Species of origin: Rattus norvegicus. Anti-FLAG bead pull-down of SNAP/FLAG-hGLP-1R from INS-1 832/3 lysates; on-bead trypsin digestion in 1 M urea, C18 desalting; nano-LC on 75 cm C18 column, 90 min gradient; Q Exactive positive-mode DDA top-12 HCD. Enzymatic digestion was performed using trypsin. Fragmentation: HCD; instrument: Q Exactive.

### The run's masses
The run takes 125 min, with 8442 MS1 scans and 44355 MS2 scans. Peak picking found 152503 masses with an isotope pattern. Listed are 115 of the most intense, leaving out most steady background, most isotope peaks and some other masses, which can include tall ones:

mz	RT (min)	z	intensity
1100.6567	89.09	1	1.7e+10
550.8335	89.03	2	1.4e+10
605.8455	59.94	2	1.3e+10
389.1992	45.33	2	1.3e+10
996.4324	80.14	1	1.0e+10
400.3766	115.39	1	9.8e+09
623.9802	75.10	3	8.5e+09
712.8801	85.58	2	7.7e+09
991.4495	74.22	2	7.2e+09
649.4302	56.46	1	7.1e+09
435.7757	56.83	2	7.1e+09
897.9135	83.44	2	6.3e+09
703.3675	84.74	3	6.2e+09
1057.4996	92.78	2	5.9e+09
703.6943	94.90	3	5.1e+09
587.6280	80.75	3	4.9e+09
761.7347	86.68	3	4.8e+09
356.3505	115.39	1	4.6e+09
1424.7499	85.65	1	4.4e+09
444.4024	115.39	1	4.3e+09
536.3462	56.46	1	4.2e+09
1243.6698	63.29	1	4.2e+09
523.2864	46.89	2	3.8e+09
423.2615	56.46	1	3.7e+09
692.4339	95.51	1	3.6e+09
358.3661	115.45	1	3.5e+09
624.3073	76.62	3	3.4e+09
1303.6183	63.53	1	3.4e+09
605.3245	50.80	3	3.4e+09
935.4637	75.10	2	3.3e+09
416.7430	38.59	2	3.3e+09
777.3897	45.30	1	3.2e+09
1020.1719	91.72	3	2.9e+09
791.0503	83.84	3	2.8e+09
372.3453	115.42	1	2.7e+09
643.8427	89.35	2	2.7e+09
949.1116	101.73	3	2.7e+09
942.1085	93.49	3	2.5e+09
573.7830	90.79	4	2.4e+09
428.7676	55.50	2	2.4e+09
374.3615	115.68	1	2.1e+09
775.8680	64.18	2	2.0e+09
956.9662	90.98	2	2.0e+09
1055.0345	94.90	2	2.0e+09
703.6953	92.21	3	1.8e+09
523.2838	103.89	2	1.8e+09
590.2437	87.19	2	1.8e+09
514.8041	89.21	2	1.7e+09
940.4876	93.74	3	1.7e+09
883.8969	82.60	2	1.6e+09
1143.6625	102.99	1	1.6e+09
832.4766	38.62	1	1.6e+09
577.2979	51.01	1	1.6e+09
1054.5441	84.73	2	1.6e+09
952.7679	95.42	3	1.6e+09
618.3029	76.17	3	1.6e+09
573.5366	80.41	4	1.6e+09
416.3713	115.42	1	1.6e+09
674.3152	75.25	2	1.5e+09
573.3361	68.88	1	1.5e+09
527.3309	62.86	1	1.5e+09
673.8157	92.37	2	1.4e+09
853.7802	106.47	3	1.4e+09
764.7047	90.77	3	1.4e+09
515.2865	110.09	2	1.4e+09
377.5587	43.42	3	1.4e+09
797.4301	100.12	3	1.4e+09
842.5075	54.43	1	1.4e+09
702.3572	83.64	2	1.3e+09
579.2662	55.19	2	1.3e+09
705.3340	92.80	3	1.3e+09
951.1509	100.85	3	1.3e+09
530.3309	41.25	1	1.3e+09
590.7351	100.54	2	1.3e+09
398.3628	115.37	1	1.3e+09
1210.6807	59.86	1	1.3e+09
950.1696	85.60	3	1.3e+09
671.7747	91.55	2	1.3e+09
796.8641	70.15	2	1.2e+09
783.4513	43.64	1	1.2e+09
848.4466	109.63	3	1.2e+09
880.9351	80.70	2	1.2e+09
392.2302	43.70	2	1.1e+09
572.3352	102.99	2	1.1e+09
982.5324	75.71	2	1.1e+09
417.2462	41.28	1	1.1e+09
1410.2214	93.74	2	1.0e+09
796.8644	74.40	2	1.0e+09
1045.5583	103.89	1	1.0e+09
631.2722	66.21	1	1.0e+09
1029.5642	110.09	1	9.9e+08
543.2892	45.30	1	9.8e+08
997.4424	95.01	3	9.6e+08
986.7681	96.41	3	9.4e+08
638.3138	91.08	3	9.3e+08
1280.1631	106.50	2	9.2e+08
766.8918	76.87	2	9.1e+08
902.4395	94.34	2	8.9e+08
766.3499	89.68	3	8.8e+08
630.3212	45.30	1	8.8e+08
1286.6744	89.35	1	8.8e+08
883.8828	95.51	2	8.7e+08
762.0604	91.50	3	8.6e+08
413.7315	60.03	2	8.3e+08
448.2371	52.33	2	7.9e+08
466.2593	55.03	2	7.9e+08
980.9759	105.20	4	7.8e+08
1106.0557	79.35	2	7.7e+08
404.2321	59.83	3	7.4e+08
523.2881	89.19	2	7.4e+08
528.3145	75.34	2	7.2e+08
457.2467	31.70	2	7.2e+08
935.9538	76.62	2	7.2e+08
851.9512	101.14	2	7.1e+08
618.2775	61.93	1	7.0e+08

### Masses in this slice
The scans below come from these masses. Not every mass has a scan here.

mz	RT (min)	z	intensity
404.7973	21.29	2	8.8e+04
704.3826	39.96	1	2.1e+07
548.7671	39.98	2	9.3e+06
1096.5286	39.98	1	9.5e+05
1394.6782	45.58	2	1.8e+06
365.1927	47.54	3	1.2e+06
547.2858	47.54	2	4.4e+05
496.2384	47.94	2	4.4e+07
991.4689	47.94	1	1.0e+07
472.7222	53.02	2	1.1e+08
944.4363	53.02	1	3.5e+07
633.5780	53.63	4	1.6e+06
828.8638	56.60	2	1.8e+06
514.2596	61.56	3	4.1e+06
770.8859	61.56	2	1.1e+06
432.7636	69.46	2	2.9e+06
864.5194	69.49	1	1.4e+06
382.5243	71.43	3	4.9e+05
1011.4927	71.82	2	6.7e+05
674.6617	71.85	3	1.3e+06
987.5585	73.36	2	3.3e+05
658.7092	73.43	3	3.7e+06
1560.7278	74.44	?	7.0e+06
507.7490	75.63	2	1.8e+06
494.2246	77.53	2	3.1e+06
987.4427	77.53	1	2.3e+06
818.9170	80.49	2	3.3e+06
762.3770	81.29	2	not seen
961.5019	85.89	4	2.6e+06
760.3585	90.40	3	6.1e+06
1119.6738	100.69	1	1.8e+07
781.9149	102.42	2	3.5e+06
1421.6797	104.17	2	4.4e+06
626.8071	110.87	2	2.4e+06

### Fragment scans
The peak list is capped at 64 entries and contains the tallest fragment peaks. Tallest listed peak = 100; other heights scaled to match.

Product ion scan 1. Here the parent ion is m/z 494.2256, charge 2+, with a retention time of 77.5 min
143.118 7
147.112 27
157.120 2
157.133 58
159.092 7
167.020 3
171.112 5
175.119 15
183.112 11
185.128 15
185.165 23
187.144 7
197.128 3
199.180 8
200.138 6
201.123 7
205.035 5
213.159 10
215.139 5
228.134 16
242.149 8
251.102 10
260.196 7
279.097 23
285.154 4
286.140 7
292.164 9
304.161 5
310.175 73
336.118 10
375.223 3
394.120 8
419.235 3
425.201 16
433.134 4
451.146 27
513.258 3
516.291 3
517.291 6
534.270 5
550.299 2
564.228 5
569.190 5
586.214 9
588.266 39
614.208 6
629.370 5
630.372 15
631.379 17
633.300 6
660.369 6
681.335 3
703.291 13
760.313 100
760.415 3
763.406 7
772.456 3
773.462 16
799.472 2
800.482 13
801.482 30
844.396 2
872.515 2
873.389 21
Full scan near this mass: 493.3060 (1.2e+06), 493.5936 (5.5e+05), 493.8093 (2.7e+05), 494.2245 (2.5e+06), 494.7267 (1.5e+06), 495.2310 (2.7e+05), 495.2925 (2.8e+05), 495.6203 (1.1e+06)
Likeliest peptide: (carb)-ALGDYDYK - 85%; alternatively none of these - 15%
Peak identities: y6+ at 760.313; y2+ at 310.175; y4+ at 588.266; y1+ at 147.112; int. GDYD at 451.146; y7+ at 873.389; y3+ at 425.201; b2+ at 228.134; y5+ at 703.291; int. GDY at 336.118; y2-H2O+ at 292.164; int. DYD at 394.120; int. LGD at 286.140; a2+ at 200.138; b3+ at 285.154

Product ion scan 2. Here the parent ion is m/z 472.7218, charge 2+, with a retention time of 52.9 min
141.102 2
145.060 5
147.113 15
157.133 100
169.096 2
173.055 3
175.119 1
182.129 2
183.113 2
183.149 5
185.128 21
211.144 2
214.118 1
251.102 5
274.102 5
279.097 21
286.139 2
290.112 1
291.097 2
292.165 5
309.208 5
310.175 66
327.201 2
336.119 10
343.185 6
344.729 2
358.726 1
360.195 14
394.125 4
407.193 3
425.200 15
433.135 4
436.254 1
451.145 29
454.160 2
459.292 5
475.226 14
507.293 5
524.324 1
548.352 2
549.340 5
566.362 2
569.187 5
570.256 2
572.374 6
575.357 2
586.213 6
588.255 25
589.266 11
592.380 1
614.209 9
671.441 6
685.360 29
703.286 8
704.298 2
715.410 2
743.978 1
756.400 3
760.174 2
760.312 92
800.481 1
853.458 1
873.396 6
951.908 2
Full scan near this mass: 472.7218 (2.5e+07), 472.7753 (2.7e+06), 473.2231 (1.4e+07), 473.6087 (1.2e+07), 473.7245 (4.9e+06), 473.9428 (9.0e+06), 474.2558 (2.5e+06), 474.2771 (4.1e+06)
Relative to scan 1, the neutral mass is about 43.01 Da lighter. Shared peaks include that scan's y1+, y2+, y3+, y5+, y6+ and y7+. Moved by the same mass: that scan's b2+ to 185.128.
Likeliest peptide: ALGDYDYK - 99%
Peak identities: a2+ at 157.133; y6+ at 760.312; y2+ at 310.175; int. GDYD at 451.145; int. DY at 279.097; b2+ at 185.128; y1+ at 147.113; y3+ at 425.200; int. GDY at 336.119; y5+ at 703.286; y7+ at 873.396; int. DY-CO at 251.102; y2-H2O+ at 292.165; int. GD-CO at 145.060; int. DYD at 394.125; int. GD at 173.055; y3-H2O+ at 407.193; int. LGD at 286.139; y4-H2O+ at 570.256
Probable co-eluting peptide: QVKPLPAPLDGQR (3+, m/z 473.61): y1+ at 175.119; y4+ at 475.226; b5+ at 566.362; y6+ at 685.360; y7+ at 756.400

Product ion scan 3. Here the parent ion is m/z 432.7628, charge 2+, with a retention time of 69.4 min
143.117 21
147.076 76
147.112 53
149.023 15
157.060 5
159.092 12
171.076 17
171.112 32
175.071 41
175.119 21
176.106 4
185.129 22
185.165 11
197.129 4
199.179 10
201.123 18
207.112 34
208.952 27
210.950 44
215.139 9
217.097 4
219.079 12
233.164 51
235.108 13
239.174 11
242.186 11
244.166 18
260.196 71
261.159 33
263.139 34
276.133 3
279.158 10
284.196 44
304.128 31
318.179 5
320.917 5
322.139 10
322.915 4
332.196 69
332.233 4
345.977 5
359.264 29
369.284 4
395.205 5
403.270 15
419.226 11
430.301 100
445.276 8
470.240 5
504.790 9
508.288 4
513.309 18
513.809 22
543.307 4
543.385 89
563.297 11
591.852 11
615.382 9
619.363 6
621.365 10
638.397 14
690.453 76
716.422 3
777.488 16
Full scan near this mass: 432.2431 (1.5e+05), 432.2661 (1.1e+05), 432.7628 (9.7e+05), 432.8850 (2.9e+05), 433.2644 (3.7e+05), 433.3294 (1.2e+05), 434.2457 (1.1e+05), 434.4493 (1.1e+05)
Likeliest peptide: SSFIAVIK - 99%
Peak identities: y4+ at 430.301; y5+ at 543.385; y6+ at 690.453; a2+ at 147.076; y2+ at 260.196; int. FIA at 332.196; y1+ at 147.112; int. FI-CO at 233.164; int. IAV at 284.196; b2+ at 175.071; int. SF-CO at 207.112; int. FI at 261.159; int. AV at 171.112; b3-H2O+ at 304.128; y3+ at 359.264; int. IA at 185.129; int. AV-CO at 143.117; y7+ at 777.488; int. SF at 235.108; int. SFIA at 419.226; y2-H2O+ at 242.186; b3+ at 322.139; b2-H2O+ at 157.060; int. SF-H2O at 217.097

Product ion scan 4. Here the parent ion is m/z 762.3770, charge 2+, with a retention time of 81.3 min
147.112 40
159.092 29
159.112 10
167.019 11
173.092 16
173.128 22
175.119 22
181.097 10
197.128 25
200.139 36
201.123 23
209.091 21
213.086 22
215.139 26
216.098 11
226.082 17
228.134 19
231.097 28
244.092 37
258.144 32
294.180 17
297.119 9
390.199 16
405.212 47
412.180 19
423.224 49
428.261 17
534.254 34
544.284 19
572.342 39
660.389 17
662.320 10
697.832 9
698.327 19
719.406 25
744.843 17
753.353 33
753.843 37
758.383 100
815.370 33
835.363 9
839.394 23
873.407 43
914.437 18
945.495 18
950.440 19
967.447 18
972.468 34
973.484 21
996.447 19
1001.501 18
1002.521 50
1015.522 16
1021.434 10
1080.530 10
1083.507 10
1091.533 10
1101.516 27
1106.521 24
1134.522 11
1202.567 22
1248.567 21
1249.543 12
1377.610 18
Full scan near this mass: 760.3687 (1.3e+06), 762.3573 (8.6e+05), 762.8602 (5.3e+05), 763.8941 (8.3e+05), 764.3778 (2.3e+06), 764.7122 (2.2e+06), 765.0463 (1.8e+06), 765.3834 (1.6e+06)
Likeliest peptide: (pyro)-QPITEVDPTHFEK - 90%
Peak identities: y6+ at 758.383; b4+ at 423.224; b4-H2O+ at 405.212; y7+ at 873.407; y1+ at 147.112; y8+ at 972.468; b5-H2O+ at 534.254; p-H2O++ at 753.353; y2-H2O+ at 258.144; b10+ at 1101.516; y10+ at 1202.567; b2+ at 209.091; b11+ at 1248.567; b12+ at 1377.610; a3+ at 294.180; a2+ at 181.097; b10-H2O+ at 1083.507

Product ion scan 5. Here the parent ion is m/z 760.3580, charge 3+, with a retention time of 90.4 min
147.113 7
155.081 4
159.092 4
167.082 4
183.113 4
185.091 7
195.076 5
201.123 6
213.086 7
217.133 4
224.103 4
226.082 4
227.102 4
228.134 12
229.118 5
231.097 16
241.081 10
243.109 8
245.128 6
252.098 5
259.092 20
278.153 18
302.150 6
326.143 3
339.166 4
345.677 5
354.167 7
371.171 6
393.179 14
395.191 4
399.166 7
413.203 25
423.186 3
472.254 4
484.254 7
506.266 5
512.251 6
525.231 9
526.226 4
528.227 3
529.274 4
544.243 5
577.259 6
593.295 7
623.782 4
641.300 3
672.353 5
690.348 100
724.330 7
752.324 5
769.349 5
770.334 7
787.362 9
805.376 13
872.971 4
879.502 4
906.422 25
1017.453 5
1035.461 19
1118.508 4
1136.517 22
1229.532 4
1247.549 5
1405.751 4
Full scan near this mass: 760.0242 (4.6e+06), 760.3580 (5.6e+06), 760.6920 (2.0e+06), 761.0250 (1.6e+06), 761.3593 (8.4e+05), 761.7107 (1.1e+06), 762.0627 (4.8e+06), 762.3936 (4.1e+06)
Likeliest peptide: EELNGPFLNQTETDPSLDMK as its M+1 isotope - 99%
Peak identities: y6+ at 690.348; int. DPSL at 413.203; y8+ at 906.422; y10+ at 1136.517; b2+ at 259.092; y9+ at 1035.461; y2+ at 278.153; a2+ at 231.097; y3+ at 393.179; y7+ at 805.376; int. LN at 228.134; b2-H2O+ at 241.081; b7+ at 787.362; b5-H2O+ at 525.231; int. NQ at 243.109; int. DP at 213.086; y5+ at 593.295; y1+ at 147.113; int. PS at 185.091; b7-NH3+ at 770.334; b3-H2O+ at 354.167; int. GPF at 302.150; int. SL at 201.123; int. PF at 245.128; y4+ at 506.266; b7-H2O+ at 769.349; y9-H2O+ at 1017.453; y6++ at 345.677; int. LD at 229.118; int. PSLDM at 544.243; y11-NH3+ at 1247.549; int. PS-H2O at 167.082; int. PFLN at 472.254; int. PF-CO at 217.133; int. GP at 155.081; int. SL-H2O at 183.113; y10-H2O+ at 1118.508; y11-H2O++ at 623.782

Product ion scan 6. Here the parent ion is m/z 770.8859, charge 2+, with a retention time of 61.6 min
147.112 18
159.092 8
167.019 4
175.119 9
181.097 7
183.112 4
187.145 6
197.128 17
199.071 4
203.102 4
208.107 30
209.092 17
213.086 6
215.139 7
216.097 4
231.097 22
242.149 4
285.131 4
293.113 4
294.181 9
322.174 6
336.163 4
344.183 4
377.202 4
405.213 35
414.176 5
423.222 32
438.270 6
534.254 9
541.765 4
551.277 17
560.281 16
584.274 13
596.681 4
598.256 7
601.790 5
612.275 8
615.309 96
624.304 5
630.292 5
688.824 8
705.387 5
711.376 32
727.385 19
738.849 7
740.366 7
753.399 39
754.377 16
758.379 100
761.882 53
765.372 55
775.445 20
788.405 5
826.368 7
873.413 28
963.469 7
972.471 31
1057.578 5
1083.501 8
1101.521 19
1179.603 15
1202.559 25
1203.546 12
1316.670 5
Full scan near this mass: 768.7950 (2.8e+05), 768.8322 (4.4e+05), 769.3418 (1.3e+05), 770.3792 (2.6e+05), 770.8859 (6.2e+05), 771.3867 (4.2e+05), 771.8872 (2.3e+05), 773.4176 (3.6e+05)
Relative to scan 4, this peptide measures about 17.02 Da heavier. Shared peaks include scan 4's y1+, y6+, y7+, y8+ and y10+.
Likeliest peptide: QPITEVDPTHFEK - 98%
Peak identities: y6+ at 758.379; b7-H2O+ at 765.372; p-H2O++ at 761.882; y3-H2O+ at 405.213; y3+ at 423.222; y8+ at 972.471; b2-H2O+ at 208.107; y7+ at 873.413; y10+ at 1202.559; int. TE at 231.097; y9+ at 1101.521; y1+ at 147.112; int. IT-H2O at 197.128; b5-H2O+ at 551.277; b2-NH3+ at 209.092; y4+ at 560.281; int. PTHFE at 612.275; b12-H2O++ at 688.824; y9-H2O+ at 1083.501; y6-H2O+ at 740.366; int. IT at 215.139; b9-H2O+ at 963.469; int. IT-CO at 187.145; int. DP at 213.086; b3-NH3+ at 322.174; int. HFE at 414.176; b11-H2O++ at 624.304; y10++ at 601.790; int. ITE at 344.183; int. TE-CO at 203.102; int. PTH at 336.163

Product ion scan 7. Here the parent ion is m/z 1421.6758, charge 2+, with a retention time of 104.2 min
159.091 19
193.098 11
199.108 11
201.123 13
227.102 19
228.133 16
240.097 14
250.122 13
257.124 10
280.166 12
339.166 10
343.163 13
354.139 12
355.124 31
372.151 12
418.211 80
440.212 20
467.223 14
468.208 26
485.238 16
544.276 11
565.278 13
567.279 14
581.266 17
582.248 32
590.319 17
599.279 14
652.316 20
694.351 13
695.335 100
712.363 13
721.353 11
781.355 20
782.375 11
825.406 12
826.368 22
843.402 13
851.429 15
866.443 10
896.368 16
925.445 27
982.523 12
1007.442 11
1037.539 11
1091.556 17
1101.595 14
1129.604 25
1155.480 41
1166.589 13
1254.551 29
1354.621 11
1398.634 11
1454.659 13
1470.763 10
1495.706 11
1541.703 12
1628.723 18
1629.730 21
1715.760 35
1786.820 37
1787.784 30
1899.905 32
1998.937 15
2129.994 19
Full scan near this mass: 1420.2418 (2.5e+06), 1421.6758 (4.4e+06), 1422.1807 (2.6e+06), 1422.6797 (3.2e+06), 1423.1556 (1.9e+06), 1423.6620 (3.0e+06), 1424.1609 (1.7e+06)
Likeliest peptide: QQDLNIMVLASSSTVVMQDESFPACK as its M+1 isotope - 99%
Peak identities: b6-NH3+ at 695.335; y4+ at 418.211; y10+ at 1155.480; y17+ at 1786.820; y16+ at 1715.760; y18+ at 1899.905; b5-NH3+ at 582.248; b3-NH3+ at 355.124; y11+ at 1254.551; b8-NH3+ at 925.445; b4-NH3+ at 468.208; b7-NH3+ at 826.368; y15+ 13C at 1629.730; y6+ at 652.316; y7+ at 781.355; y20+ at 2129.994; y15+ at 1628.723; b5-H2O+ at 581.266; b4+ at 485.238; int. LN at 228.133; y8+ at 896.368; y19+ at 1998.937; b5+ at 599.279; b2-NH3+ at 240.097; b4-H2O+ at 467.223; b6-H2O+ at 694.351; b6+ at 712.363; int. DLN at 343.163; int. TV at 201.123; y2+ at 250.122; y13+ at 1454.659; y5+ at 565.278; b7+ at 843.402; b3+ at 372.151; y14+ at 1541.703; b3-H2O+ at 354.139; b9-H2O+ at 1037.539; b2+ at 257.124

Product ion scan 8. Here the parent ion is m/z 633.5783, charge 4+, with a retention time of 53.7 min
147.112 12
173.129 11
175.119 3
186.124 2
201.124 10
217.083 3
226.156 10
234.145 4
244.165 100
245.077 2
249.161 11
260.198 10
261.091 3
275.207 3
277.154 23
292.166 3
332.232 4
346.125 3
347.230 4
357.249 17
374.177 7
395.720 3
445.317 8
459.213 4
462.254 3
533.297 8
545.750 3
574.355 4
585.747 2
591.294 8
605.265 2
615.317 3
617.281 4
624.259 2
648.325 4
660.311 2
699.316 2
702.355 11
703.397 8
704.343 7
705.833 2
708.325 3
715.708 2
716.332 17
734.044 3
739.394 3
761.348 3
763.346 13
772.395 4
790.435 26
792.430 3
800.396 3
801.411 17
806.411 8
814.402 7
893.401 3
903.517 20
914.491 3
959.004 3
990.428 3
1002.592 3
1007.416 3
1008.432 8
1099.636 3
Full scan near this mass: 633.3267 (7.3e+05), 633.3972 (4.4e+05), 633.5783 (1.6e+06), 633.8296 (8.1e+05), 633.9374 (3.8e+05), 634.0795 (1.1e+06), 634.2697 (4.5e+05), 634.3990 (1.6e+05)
Likeliest peptide: LSNADIHGVHSENGPVLSEELGKK as its M+1 isotope - 99%
Peak identities: y7+ at 790.435; y8+ at 903.517; b14++ at 716.332; y1+ at 147.112; a2+ at 173.129; b2+ at 201.124; y4+ at 445.317; y6+ at 703.397; y23+++ at 806.411; b16++ at 814.402; y3+ at 332.232; int. LSEE at 459.213; y5+ at 574.355; y7++ at 395.720; y21+++ at 739.394; y9+ at 1002.592; y18++ at 959.004; int. SEE at 346.125; y10+ at 1099.636; y2+ at 275.207; y20+++ at 715.708

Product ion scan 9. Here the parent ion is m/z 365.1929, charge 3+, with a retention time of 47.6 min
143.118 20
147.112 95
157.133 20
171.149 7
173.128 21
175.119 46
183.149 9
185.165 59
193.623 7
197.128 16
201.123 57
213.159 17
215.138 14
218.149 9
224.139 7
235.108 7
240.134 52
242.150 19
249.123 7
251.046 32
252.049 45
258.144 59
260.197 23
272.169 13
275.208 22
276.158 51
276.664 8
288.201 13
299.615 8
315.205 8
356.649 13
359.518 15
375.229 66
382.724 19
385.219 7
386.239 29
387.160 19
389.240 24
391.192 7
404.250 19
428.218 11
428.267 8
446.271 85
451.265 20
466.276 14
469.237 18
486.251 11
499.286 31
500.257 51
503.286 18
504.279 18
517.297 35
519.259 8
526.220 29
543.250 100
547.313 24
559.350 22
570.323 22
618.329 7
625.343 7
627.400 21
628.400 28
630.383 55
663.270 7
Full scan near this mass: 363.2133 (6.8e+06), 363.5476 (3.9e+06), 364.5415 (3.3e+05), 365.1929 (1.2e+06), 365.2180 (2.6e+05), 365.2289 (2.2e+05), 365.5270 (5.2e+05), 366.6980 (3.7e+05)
Likeliest peptide: (carb)-LRDDFEKK - 85%; alternatively none of these - 15%
Peak identities: b4+ at 543.250; y1+ at 147.112; y4++ at 276.158; b4-NH3+ at 526.220; y3-H2O+ at 386.239; y2+ at 275.208; int. RDD at 387.160; y3+ at 404.250; y7++ at 469.237; p-NH3+++ at 359.518; b3+ at 428.218; y3-H2O++ at 193.623; y6++ at 391.192

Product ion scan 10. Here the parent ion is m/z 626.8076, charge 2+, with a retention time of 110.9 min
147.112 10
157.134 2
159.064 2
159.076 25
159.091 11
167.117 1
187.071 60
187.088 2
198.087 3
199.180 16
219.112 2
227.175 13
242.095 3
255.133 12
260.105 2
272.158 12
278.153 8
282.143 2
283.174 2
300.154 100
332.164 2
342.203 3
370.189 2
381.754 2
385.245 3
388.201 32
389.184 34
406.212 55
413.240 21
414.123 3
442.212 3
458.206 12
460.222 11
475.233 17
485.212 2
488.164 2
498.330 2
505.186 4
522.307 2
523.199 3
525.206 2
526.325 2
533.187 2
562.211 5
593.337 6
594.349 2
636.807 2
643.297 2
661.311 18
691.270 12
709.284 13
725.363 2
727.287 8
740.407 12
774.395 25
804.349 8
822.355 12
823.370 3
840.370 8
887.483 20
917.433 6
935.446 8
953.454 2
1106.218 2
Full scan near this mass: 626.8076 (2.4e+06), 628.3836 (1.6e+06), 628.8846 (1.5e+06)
Likeliest peptide: DALLLWC(diox)QMK - 80%; alternatively DALLLW(diox)CQMK - 10%
The doubt is over which residue is modified.
Peak identities for the leading candidate: b3+ at 300.154; b2+ at 187.071; y3+ at 406.212; y3-NH3+ at 389.184; y3-H2O+ at 388.201; a2+ at 159.076; b4+ at 413.240; int. LL-CO at 199.180; int. LL at 227.175; a3+ at 272.158; immonium W at 159.091; y1+ at 147.112; y2+ at 278.153; y6+ at 840.370; y5+ at 727.287; y4-H2O+ at 523.199; a4+ at 385.245; a5+ at 498.330; b3-H2O+ at 282.143; y7+ at 953.454; int. QM at 260.105; b5+ at 526.325

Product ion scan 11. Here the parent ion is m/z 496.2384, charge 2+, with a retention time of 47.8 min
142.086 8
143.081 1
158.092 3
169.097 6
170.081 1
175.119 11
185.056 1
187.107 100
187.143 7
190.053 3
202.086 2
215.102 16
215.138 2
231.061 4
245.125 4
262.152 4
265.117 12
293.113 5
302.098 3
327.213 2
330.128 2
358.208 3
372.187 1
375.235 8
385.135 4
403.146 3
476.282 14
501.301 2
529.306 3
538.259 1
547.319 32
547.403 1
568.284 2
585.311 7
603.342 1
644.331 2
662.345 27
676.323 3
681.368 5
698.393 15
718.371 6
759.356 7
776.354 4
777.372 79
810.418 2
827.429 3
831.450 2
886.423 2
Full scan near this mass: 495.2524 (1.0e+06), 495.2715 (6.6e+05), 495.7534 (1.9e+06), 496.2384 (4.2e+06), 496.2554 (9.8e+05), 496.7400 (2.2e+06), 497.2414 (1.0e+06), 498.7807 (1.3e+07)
Likeliest peptide: DVDDATLSR - 99%
Peak identities: a2+ at 187.107; y7+ at 777.372; y5+ at 547.319; y6+ at 662.345; b2+ at 215.102; y4+ at 476.282; y1+ at 175.119; y3+ at 375.235; y7-H2O+ at 759.356; int. TL-CO at 187.143; y2+ at 262.152; y2-NH3+ at 245.125; int. DD at 231.061; y5-H2O+ at 529.306; y3-NH3+ at 358.208; int. DDA at 302.098; int. DDAT at 403.146; y1-NH3+ at 158.092; y6-H2O+ at 644.331; int. TL at 215.138; b3+ at 330.128

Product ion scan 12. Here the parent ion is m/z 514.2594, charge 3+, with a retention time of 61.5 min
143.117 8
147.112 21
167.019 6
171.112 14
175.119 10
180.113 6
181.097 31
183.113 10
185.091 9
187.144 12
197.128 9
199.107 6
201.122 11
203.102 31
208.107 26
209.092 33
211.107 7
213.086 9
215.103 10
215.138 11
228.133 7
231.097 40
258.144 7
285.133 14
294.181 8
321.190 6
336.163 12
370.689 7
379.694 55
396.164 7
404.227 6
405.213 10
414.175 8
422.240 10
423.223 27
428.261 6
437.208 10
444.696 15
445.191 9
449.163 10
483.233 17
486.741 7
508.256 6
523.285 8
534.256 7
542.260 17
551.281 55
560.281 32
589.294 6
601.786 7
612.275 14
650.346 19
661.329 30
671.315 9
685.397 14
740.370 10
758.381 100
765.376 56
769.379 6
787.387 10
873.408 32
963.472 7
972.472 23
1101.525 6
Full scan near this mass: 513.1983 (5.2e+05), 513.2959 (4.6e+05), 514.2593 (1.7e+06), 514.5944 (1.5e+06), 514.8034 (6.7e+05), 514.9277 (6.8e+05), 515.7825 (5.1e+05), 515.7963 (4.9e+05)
The same neutral mass as scan 6, at another charge and at about the same time. The peaks in common include scan 6's y1+, y3+, y4+, y6+, y7+, y8+, y9+ and y10++.
Likeliest peptide: QPITEVDPTHFEK - 99%
Peak identities: y6+ at 758.381; b7-H2O+ at 765.376; b5-H2O+ at 551.281; y6++ at 379.694; int. TE at 231.097; b2-NH3+ at 209.092; y4+ at 560.281; y7+ at 873.408; int. TE-CO at 203.102; int. PT-H2O at 181.097; y5+ at 661.329; y3+ at 423.223; b2-H2O+ at 208.107; y8+ at 972.472; y1+ at 147.112; b6-H2O+ at 650.346; int. PTHF at 483.233; y9-H2O++ at 542.260; int. PT-CO at 171.112; int. PTHFE at 612.275; int. HF at 285.133; int. PTH at 336.163; int. IT-CO at 187.144; int. IT at 215.138; y7++ at 437.208; int. VD at 215.103; y3-H2O+ at 405.213; b4-H2O+ at 422.240; y6-H2O+ at 740.370; int. IT-H2O at 197.128; int. TEVD at 445.191; int. DP-CO at 185.091; int. DP at 213.086; int. HFE at 414.175; int. HFE-H2O at 396.164; y2-H2O+ at 258.144; y6-H2O++ at 370.689; y8++ at 486.741; y10++ at 601.786; b9-H2O+ at 963.472; b3-H2O+ at 321.190; int. PT at 199.107; y9+ at 1101.525; p-H2O+++ at 508.256

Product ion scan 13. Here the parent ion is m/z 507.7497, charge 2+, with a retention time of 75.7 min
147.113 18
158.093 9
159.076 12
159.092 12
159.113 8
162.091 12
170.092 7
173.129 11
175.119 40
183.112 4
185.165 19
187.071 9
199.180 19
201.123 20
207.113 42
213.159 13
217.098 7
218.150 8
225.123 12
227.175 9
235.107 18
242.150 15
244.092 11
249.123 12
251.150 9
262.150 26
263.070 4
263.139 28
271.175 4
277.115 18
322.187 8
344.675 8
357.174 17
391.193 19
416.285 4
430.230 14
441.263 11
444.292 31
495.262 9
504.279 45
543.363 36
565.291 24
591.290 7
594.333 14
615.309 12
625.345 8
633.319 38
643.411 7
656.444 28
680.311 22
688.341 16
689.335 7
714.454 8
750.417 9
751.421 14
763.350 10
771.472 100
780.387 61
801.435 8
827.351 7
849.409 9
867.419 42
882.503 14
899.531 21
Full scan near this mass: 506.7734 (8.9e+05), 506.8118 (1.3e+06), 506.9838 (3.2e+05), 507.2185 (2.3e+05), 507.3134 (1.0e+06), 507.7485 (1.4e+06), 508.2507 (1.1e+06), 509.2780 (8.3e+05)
Likeliest peptide: FSFEIESR - 99%
Peak identities: y6+ at 780.387; y4+ at 504.279; y7+ at 867.419; a2+ at 207.113; y1+ at 175.119; y5+ at 633.319; y2+ at 262.150; y3+ at 391.193; b2+ at 235.107; y5-H2O+ at 615.309; y7-H2O+ at 849.409; y1-NH3+ at 158.093; b2-H2O+ at 217.098

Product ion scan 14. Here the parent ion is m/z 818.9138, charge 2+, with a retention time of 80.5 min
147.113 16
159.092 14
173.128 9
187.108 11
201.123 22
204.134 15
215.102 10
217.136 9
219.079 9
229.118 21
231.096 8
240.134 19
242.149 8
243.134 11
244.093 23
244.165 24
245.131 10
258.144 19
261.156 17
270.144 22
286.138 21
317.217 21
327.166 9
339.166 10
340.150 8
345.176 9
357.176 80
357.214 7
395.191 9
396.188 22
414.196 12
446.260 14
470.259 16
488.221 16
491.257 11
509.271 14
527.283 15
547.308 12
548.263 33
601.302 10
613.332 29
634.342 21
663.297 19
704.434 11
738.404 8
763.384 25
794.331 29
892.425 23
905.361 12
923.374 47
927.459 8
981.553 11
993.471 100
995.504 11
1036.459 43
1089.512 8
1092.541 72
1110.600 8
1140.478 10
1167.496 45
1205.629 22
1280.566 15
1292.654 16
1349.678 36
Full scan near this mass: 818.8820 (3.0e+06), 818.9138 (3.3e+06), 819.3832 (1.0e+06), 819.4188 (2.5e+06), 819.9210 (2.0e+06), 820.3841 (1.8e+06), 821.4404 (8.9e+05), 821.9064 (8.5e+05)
Likeliest peptide: SSIGSLVTEESTELGK - 99%
Peak identities: y9+ at 993.471; y10+ at 1092.541; y13+ at 1349.678; y7+ at 763.384; y8+ at 892.425; b3-H2O+ at 270.144; y11+ at 1205.629; y3+ at 317.217; y6+ at 634.342; int. SIG at 258.144; int. SIG-H2O at 240.134; y12+ at 1292.654; y1+ at 147.113; y2+ at 204.134; b6-H2O+ at 527.283; y4+ at 446.260; b5-H2O+ at 414.196; y5+ at 547.308; y2-NH3+ at 187.108; b4+ at 345.176; b4-H2O+ at 327.166; int. GSLV at 357.214
Probable co-eluting peptide: IDQLMIEMDGTENK (2+, m/z 818.88): b2+ at 229.118; y2+ at 261.156; b3+ at 357.176; b4+ at 470.259; y5+ at 548.263; b5+ at 601.302; y6+ at 663.297; y7+ at 794.331; y8+ at 923.374; y9+ at 1036.459; y10+ at 1167.496

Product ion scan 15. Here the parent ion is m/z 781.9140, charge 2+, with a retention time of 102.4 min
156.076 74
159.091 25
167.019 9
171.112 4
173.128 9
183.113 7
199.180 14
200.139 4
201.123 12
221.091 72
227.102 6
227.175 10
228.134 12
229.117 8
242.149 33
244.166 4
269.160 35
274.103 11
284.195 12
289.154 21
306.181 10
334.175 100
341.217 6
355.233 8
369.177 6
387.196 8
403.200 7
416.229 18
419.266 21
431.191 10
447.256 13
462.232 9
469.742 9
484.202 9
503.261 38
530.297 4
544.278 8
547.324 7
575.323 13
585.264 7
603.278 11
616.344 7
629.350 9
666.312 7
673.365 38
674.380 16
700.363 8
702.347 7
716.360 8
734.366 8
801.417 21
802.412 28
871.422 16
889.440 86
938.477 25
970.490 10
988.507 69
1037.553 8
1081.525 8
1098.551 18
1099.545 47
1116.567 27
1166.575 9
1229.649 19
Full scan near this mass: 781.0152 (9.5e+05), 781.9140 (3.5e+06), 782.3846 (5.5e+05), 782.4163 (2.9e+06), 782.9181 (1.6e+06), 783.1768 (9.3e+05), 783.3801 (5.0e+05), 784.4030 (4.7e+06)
Likeliest peptide: YGLLQVSEGLSFLH - 99%
Peak identities: b3+ at 334.175; y8+ at 889.440; y1+ at 156.076; b2+ at 221.091; y9+ at 988.507; y10-NH3+ at 1099.545; y4+ at 503.261; y6+ at 673.365; y2+ at 269.160; int. LQ at 242.149; y7+ at 802.412; y10+ at 1116.567; a4+ at 419.266; y11+ at 1229.649; y10-H2O+ at 1098.551; y3+ at 416.229; b6+ at 674.380; y8-H2O+ at 871.422; int. LL-CO at 199.180; b4+ at 447.256; b5+ at 575.323; int. QV at 228.134; int. LS at 201.123; int. GLL at 284.195; int. SEG at 274.103; a3+ at 306.181; int. LL at 227.175; y9-H2O+ at 970.490; int. LS-CO at 173.128; int. LLQ at 355.233; y5+ at 616.344; int. LS-H2O at 183.113; a5+ at 547.324; int. LQV at 341.217; int. QV-CO at 200.139; int. GL at 171.112

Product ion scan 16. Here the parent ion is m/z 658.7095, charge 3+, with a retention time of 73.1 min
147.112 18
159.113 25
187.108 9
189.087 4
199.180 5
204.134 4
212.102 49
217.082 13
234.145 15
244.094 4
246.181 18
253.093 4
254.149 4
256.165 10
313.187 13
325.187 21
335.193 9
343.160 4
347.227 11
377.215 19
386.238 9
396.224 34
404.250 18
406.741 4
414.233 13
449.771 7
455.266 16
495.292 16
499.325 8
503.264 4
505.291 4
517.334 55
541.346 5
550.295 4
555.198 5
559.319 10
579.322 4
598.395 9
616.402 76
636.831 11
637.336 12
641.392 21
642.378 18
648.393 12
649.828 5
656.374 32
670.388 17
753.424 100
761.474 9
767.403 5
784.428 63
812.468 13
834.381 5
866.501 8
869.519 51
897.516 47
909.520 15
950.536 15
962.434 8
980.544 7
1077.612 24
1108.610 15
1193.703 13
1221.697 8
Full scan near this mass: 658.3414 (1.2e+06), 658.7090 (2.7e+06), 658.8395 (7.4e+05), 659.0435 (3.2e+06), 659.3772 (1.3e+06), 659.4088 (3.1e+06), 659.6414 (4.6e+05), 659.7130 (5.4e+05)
Likeliest peptide: RILSAENIPNLPPGGGLAGK - 99%
Peak identities: y9+ at 753.424; b7+ at 784.428; a8+ at 869.519; int. PGG at 212.102; b8+ at 897.516; y8+ at 656.374; y12+ at 1077.612; int. NIP at 325.187; y9++ at 377.215; y1+ at 147.112; b6+ at 670.388; b10+ at 1108.610; a11+ at 1193.703; y7+ at 559.319; y2-NH3+ at 187.108; y10+ at 866.501; b11+ at 1221.697; y11+ at 980.544; b5+ at 541.346; b7-NH3+ at 767.403; y2+ at 204.134

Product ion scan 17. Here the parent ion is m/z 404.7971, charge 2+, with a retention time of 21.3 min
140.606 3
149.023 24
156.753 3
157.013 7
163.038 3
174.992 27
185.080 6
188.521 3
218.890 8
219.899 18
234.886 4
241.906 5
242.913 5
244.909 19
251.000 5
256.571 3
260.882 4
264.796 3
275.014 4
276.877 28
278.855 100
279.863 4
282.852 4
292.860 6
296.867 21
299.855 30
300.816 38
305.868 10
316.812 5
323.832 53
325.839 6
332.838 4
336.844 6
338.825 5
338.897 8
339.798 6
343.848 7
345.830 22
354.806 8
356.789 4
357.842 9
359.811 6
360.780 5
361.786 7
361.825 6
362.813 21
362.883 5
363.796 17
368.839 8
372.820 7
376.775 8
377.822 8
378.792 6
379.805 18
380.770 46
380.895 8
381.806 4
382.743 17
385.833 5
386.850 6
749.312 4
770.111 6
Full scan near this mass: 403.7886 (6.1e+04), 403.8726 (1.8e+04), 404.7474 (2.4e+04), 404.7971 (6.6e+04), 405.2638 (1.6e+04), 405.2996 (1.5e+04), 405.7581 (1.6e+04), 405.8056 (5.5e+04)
Likeliest peptide: unknown

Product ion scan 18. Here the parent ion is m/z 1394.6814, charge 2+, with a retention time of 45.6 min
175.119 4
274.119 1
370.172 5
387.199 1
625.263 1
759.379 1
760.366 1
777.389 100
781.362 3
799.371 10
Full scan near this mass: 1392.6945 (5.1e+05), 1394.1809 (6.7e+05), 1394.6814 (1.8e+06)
Likeliest peptide: unknown

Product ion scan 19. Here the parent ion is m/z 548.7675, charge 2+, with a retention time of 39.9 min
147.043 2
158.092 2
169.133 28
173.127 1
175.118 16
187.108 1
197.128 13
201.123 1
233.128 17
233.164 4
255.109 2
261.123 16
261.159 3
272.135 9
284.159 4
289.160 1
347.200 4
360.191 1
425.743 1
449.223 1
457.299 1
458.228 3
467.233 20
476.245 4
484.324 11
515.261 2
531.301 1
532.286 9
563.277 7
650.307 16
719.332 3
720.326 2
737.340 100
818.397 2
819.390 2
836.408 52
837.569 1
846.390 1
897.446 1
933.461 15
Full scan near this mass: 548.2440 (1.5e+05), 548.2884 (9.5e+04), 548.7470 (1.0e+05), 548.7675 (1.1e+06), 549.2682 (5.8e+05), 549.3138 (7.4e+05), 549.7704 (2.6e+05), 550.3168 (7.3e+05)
Likeliest peptide: YPVSSSEATR - 99%
Peak identities: y7+ at 737.340; y8+ at 836.408; int. PV-CO at 169.133; y9++ at 467.233; a2+ at 233.128; y6+ at 650.307; y1+ at 175.118; b2+ at 261.123; y9+ at 933.461; int. PV at 197.128; y5+ at 563.277; y3+ at 347.200; int. PVS at 284.159; y4+ at 476.245; y7-H2O+ at 719.332; y8-H2O+ at 818.397; y1-NH3+ at 158.092; y8-NH3+ at 819.390; b3+ at 360.191; int. VS at 187.108

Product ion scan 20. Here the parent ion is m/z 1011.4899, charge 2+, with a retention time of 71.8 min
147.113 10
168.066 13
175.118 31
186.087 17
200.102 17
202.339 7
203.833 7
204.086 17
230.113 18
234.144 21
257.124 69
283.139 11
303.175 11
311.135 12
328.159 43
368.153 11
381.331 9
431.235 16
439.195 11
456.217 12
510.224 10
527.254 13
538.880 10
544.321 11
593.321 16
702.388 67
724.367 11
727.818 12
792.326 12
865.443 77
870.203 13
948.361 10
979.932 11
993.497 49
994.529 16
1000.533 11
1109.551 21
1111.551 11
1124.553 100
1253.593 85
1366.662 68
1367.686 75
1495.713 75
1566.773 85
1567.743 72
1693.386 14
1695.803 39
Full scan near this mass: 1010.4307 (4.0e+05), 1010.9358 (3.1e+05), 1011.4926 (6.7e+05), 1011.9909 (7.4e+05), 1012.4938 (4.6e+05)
Likeliest peptide: AGQAQAELEMQYGTLQQR - 99%
Peak identities: y9+ at 1124.553; y10+ at 1253.593; y13+ at 1566.773; y7+ at 865.443; y12+ at 1495.713; b3+ at 257.124; y11+ at 1366.662; y6+ at 702.388; y8+ at 993.497; b4+ at 328.159; y1+ at 175.118; int. QA at 200.102; int. GQ at 186.087; y3+ at 431.235; b6+ at 527.254; b4-NH3+ at 311.135; b5+ at 456.217; y4+ at 544.321; b5-NH3+ at 439.195; y2+ at 303.175; b6-NH3+ at 510.224

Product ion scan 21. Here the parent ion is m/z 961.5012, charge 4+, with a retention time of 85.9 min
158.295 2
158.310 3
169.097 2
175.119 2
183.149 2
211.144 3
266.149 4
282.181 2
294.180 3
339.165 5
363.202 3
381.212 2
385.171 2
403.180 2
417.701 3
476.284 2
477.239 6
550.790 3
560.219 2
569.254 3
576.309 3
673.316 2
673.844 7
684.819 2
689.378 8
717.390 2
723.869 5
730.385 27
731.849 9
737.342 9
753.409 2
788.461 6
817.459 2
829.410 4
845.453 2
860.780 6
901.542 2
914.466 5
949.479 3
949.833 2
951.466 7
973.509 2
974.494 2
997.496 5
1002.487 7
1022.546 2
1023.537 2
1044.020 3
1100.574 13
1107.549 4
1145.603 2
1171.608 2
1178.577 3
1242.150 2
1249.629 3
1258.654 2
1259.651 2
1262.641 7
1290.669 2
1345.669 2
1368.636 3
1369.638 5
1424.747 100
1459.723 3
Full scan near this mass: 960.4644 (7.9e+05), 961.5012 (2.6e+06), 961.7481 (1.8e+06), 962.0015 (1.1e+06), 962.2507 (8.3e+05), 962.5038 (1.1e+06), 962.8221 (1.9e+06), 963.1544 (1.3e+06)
Likeliest peptide: LFPPESSAPAPPAPPVSITSAPTAVNSSAPADKPLSNMK as its M+1 isotope - 90%
Peak identities: y10+ at 1100.574; b13+ at 1262.641; y26+++ at 860.780; y18++ at 914.466; b10+ at 997.496; int. PAP at 266.149; b8+ at 829.410; y10++ at 550.790; int. PAPP at 363.202; y14+ at 1459.723; int. PPESSA at 569.254; y21++ at 1044.020; int. PPV at 294.180; y26++ at 1290.669; y12+ 13C at 1259.651; y11+ at 1171.608; y7+ at 817.459; y12+ at 1258.654; int. PPVS at 381.212; y25++ at 1242.150; y13+ at 1345.669

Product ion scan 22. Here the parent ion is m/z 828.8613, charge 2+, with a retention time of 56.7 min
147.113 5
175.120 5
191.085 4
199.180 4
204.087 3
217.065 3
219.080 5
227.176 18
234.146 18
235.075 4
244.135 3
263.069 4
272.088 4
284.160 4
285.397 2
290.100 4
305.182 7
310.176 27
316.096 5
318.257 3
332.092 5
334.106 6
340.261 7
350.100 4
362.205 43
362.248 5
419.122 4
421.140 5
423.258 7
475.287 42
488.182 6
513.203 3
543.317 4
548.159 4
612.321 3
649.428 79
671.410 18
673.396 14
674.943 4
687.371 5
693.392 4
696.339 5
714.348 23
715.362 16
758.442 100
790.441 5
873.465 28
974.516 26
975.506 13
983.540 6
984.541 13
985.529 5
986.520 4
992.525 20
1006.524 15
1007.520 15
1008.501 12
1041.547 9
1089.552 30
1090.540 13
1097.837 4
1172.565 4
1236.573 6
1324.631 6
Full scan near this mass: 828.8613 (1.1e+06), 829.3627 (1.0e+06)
Likeliest peptide: MSDSM(ox)DTDPSVLGASK - 95%
Peak identities: y8+ at 758.442; y4+ at 362.205; y5+ at 475.287; y11+ at 1089.552; y9+ at 873.465; y10+ at 974.516; y2+ at 234.146; y3+ at 305.182; b3+ at 334.106; y12+ at 1236.573; b4+ at 421.140; int. DSM(ox)-H2O at 332.092; b2+ at 219.080; b3-H2O+ at 316.096; y1+ at 147.113; int. PSV at 284.160; a2+ at 191.085; int. M(ox)D at 263.069; int. SDS-H2O at 272.088; int. SM(ox) at 235.075; int. DSM(ox) at 350.100; int. SDS at 290.100; int. SM(ox)-H2O at 217.065

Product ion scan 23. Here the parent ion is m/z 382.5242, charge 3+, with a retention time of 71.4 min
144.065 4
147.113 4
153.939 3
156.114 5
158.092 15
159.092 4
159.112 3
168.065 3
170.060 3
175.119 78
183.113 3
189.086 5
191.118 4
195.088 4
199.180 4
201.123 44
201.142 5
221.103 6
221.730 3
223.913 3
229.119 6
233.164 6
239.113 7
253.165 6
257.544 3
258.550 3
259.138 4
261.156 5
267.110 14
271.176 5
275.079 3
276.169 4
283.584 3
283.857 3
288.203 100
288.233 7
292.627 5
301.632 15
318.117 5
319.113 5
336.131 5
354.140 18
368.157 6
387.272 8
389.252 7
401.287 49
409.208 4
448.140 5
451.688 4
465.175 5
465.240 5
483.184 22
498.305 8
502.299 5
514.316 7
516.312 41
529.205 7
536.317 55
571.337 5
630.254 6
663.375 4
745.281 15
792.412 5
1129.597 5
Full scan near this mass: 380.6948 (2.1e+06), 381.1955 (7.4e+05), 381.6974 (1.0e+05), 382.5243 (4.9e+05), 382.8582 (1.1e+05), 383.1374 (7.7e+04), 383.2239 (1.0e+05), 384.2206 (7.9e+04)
Likeliest peptide: DTHEFDLLR - 99%
Peak identities: y2+ at 288.203; y1+ at 175.119; y3+ at 401.287; int. DL-CO at 201.123; y4+ at 516.312; b4+ at 483.184; b3+ at 354.140; b6+ at 745.281; y1-NH3+ at 158.092; int. HE at 267.110; y4-H2O+ at 498.305; int. TH at 239.113; int. HEFD at 529.205; int. THE at 368.157; int. DL at 229.119; int. TH-H2O at 221.103; b5+ at 630.254; y2-NH3+ at 271.176; y7++ at 465.240; b4-H2O+ at 465.175; y6+ at 792.412; b3-H2O+ at 336.131; a2+ at 189.086; y5+ at 663.375

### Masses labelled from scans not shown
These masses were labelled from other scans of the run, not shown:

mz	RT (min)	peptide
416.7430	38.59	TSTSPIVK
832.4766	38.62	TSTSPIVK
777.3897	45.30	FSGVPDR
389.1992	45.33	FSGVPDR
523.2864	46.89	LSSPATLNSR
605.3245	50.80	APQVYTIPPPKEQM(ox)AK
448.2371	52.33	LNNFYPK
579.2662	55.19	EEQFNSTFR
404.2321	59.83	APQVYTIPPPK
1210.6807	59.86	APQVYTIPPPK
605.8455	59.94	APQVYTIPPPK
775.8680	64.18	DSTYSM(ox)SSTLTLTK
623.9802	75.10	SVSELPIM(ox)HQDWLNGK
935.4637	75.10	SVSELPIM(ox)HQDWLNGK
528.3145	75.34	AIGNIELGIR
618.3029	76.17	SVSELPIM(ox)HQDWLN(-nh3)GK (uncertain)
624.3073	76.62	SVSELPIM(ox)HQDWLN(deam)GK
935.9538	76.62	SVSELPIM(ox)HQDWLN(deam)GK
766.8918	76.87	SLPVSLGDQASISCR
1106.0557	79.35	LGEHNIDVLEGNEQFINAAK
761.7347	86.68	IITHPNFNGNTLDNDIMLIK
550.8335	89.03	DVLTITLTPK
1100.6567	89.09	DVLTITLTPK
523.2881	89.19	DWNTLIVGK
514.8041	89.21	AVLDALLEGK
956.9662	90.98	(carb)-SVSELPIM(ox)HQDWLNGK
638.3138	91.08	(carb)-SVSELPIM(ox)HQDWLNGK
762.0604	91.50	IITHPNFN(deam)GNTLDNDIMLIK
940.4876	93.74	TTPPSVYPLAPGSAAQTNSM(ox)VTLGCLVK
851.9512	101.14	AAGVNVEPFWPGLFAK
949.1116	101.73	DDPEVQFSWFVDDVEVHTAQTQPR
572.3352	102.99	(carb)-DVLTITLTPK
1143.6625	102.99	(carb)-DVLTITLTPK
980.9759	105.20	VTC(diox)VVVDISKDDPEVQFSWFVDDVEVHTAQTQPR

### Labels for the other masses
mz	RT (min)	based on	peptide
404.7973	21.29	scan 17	no label
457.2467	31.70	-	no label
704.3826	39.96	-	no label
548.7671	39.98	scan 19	YPVSSSEATR
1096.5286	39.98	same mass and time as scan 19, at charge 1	YPVSSSEATR
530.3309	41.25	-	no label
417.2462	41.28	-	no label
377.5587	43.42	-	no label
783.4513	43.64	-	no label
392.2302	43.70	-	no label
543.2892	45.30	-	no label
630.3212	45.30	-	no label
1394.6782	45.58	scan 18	no label
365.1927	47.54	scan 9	(carb)-LRDDFEKK
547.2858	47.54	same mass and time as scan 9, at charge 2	(carb)-LRDDFEKK
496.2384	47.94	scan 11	DVDDATLSR
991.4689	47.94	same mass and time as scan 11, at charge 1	DVDDATLSR
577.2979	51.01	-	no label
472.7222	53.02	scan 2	ALGDYDYK
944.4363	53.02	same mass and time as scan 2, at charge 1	ALGDYDYK
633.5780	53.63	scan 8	LSNADIHGVHSENGPVLSEELGKK as its M+1 isotope
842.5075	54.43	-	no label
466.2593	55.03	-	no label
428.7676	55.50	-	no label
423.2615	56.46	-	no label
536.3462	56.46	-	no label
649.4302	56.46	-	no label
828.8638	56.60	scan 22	MSDSM(ox)DTDPSVLGASK
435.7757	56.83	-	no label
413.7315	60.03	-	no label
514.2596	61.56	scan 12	QPITEVDPTHFEK
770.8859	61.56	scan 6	QPITEVDPTHFEK
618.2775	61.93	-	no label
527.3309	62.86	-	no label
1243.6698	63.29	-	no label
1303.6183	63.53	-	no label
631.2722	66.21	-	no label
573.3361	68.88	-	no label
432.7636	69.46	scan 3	SSFIAVIK
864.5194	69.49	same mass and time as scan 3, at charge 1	SSFIAVIK
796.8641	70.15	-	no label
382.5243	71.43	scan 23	DTHEFDLLR
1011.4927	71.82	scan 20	AGQAQAELEMQYGTLQQR
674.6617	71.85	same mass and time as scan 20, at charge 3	AGQAQAELEMQYGTLQQR
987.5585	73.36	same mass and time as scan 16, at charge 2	RILSAENIPNLPPGGGLAGK
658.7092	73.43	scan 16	RILSAENIPNLPPGGGLAGK
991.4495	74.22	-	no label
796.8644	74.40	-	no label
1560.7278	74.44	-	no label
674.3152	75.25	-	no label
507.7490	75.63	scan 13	FSFEIESR
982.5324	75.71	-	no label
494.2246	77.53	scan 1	(carb)-ALGDYDYK
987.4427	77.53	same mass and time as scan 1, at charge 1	(carb)-ALGDYDYK
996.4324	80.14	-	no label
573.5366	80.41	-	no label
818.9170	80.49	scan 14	SSIGSLVTEESTELGK
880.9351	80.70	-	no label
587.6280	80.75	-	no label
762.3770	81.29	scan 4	(pyro)-QPITEVDPTHFEK
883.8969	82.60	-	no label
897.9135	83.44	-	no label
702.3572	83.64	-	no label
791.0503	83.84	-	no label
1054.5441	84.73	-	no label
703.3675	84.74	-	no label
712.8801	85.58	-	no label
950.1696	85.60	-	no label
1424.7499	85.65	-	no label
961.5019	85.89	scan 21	LFPPESSAPAPPAPPVSITSAPTAVNSSAPADKPLSNMK as its M+1 isotope
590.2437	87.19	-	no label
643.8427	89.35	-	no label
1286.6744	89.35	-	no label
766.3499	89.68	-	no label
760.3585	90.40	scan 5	EELNGPFLNQTETDPSLDMK as its M+1 isotope
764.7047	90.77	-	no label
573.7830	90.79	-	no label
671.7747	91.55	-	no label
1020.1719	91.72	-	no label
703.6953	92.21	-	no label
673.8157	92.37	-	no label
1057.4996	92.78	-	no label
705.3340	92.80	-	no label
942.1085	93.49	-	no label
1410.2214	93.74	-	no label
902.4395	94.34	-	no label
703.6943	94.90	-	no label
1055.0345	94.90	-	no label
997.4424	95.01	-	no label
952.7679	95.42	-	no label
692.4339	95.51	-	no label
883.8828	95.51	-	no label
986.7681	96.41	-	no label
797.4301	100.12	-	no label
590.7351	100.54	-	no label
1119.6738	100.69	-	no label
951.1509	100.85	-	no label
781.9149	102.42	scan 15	YGLLQVSEGLSFLH
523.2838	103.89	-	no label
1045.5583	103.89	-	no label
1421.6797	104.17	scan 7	QQDLNIMVLASSSTVVMQDESFPACK as its M+1 isotope
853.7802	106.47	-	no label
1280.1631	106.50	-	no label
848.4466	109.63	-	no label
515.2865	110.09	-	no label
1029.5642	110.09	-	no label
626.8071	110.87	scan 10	DALLLWC(diox)QMK (site uncertain)
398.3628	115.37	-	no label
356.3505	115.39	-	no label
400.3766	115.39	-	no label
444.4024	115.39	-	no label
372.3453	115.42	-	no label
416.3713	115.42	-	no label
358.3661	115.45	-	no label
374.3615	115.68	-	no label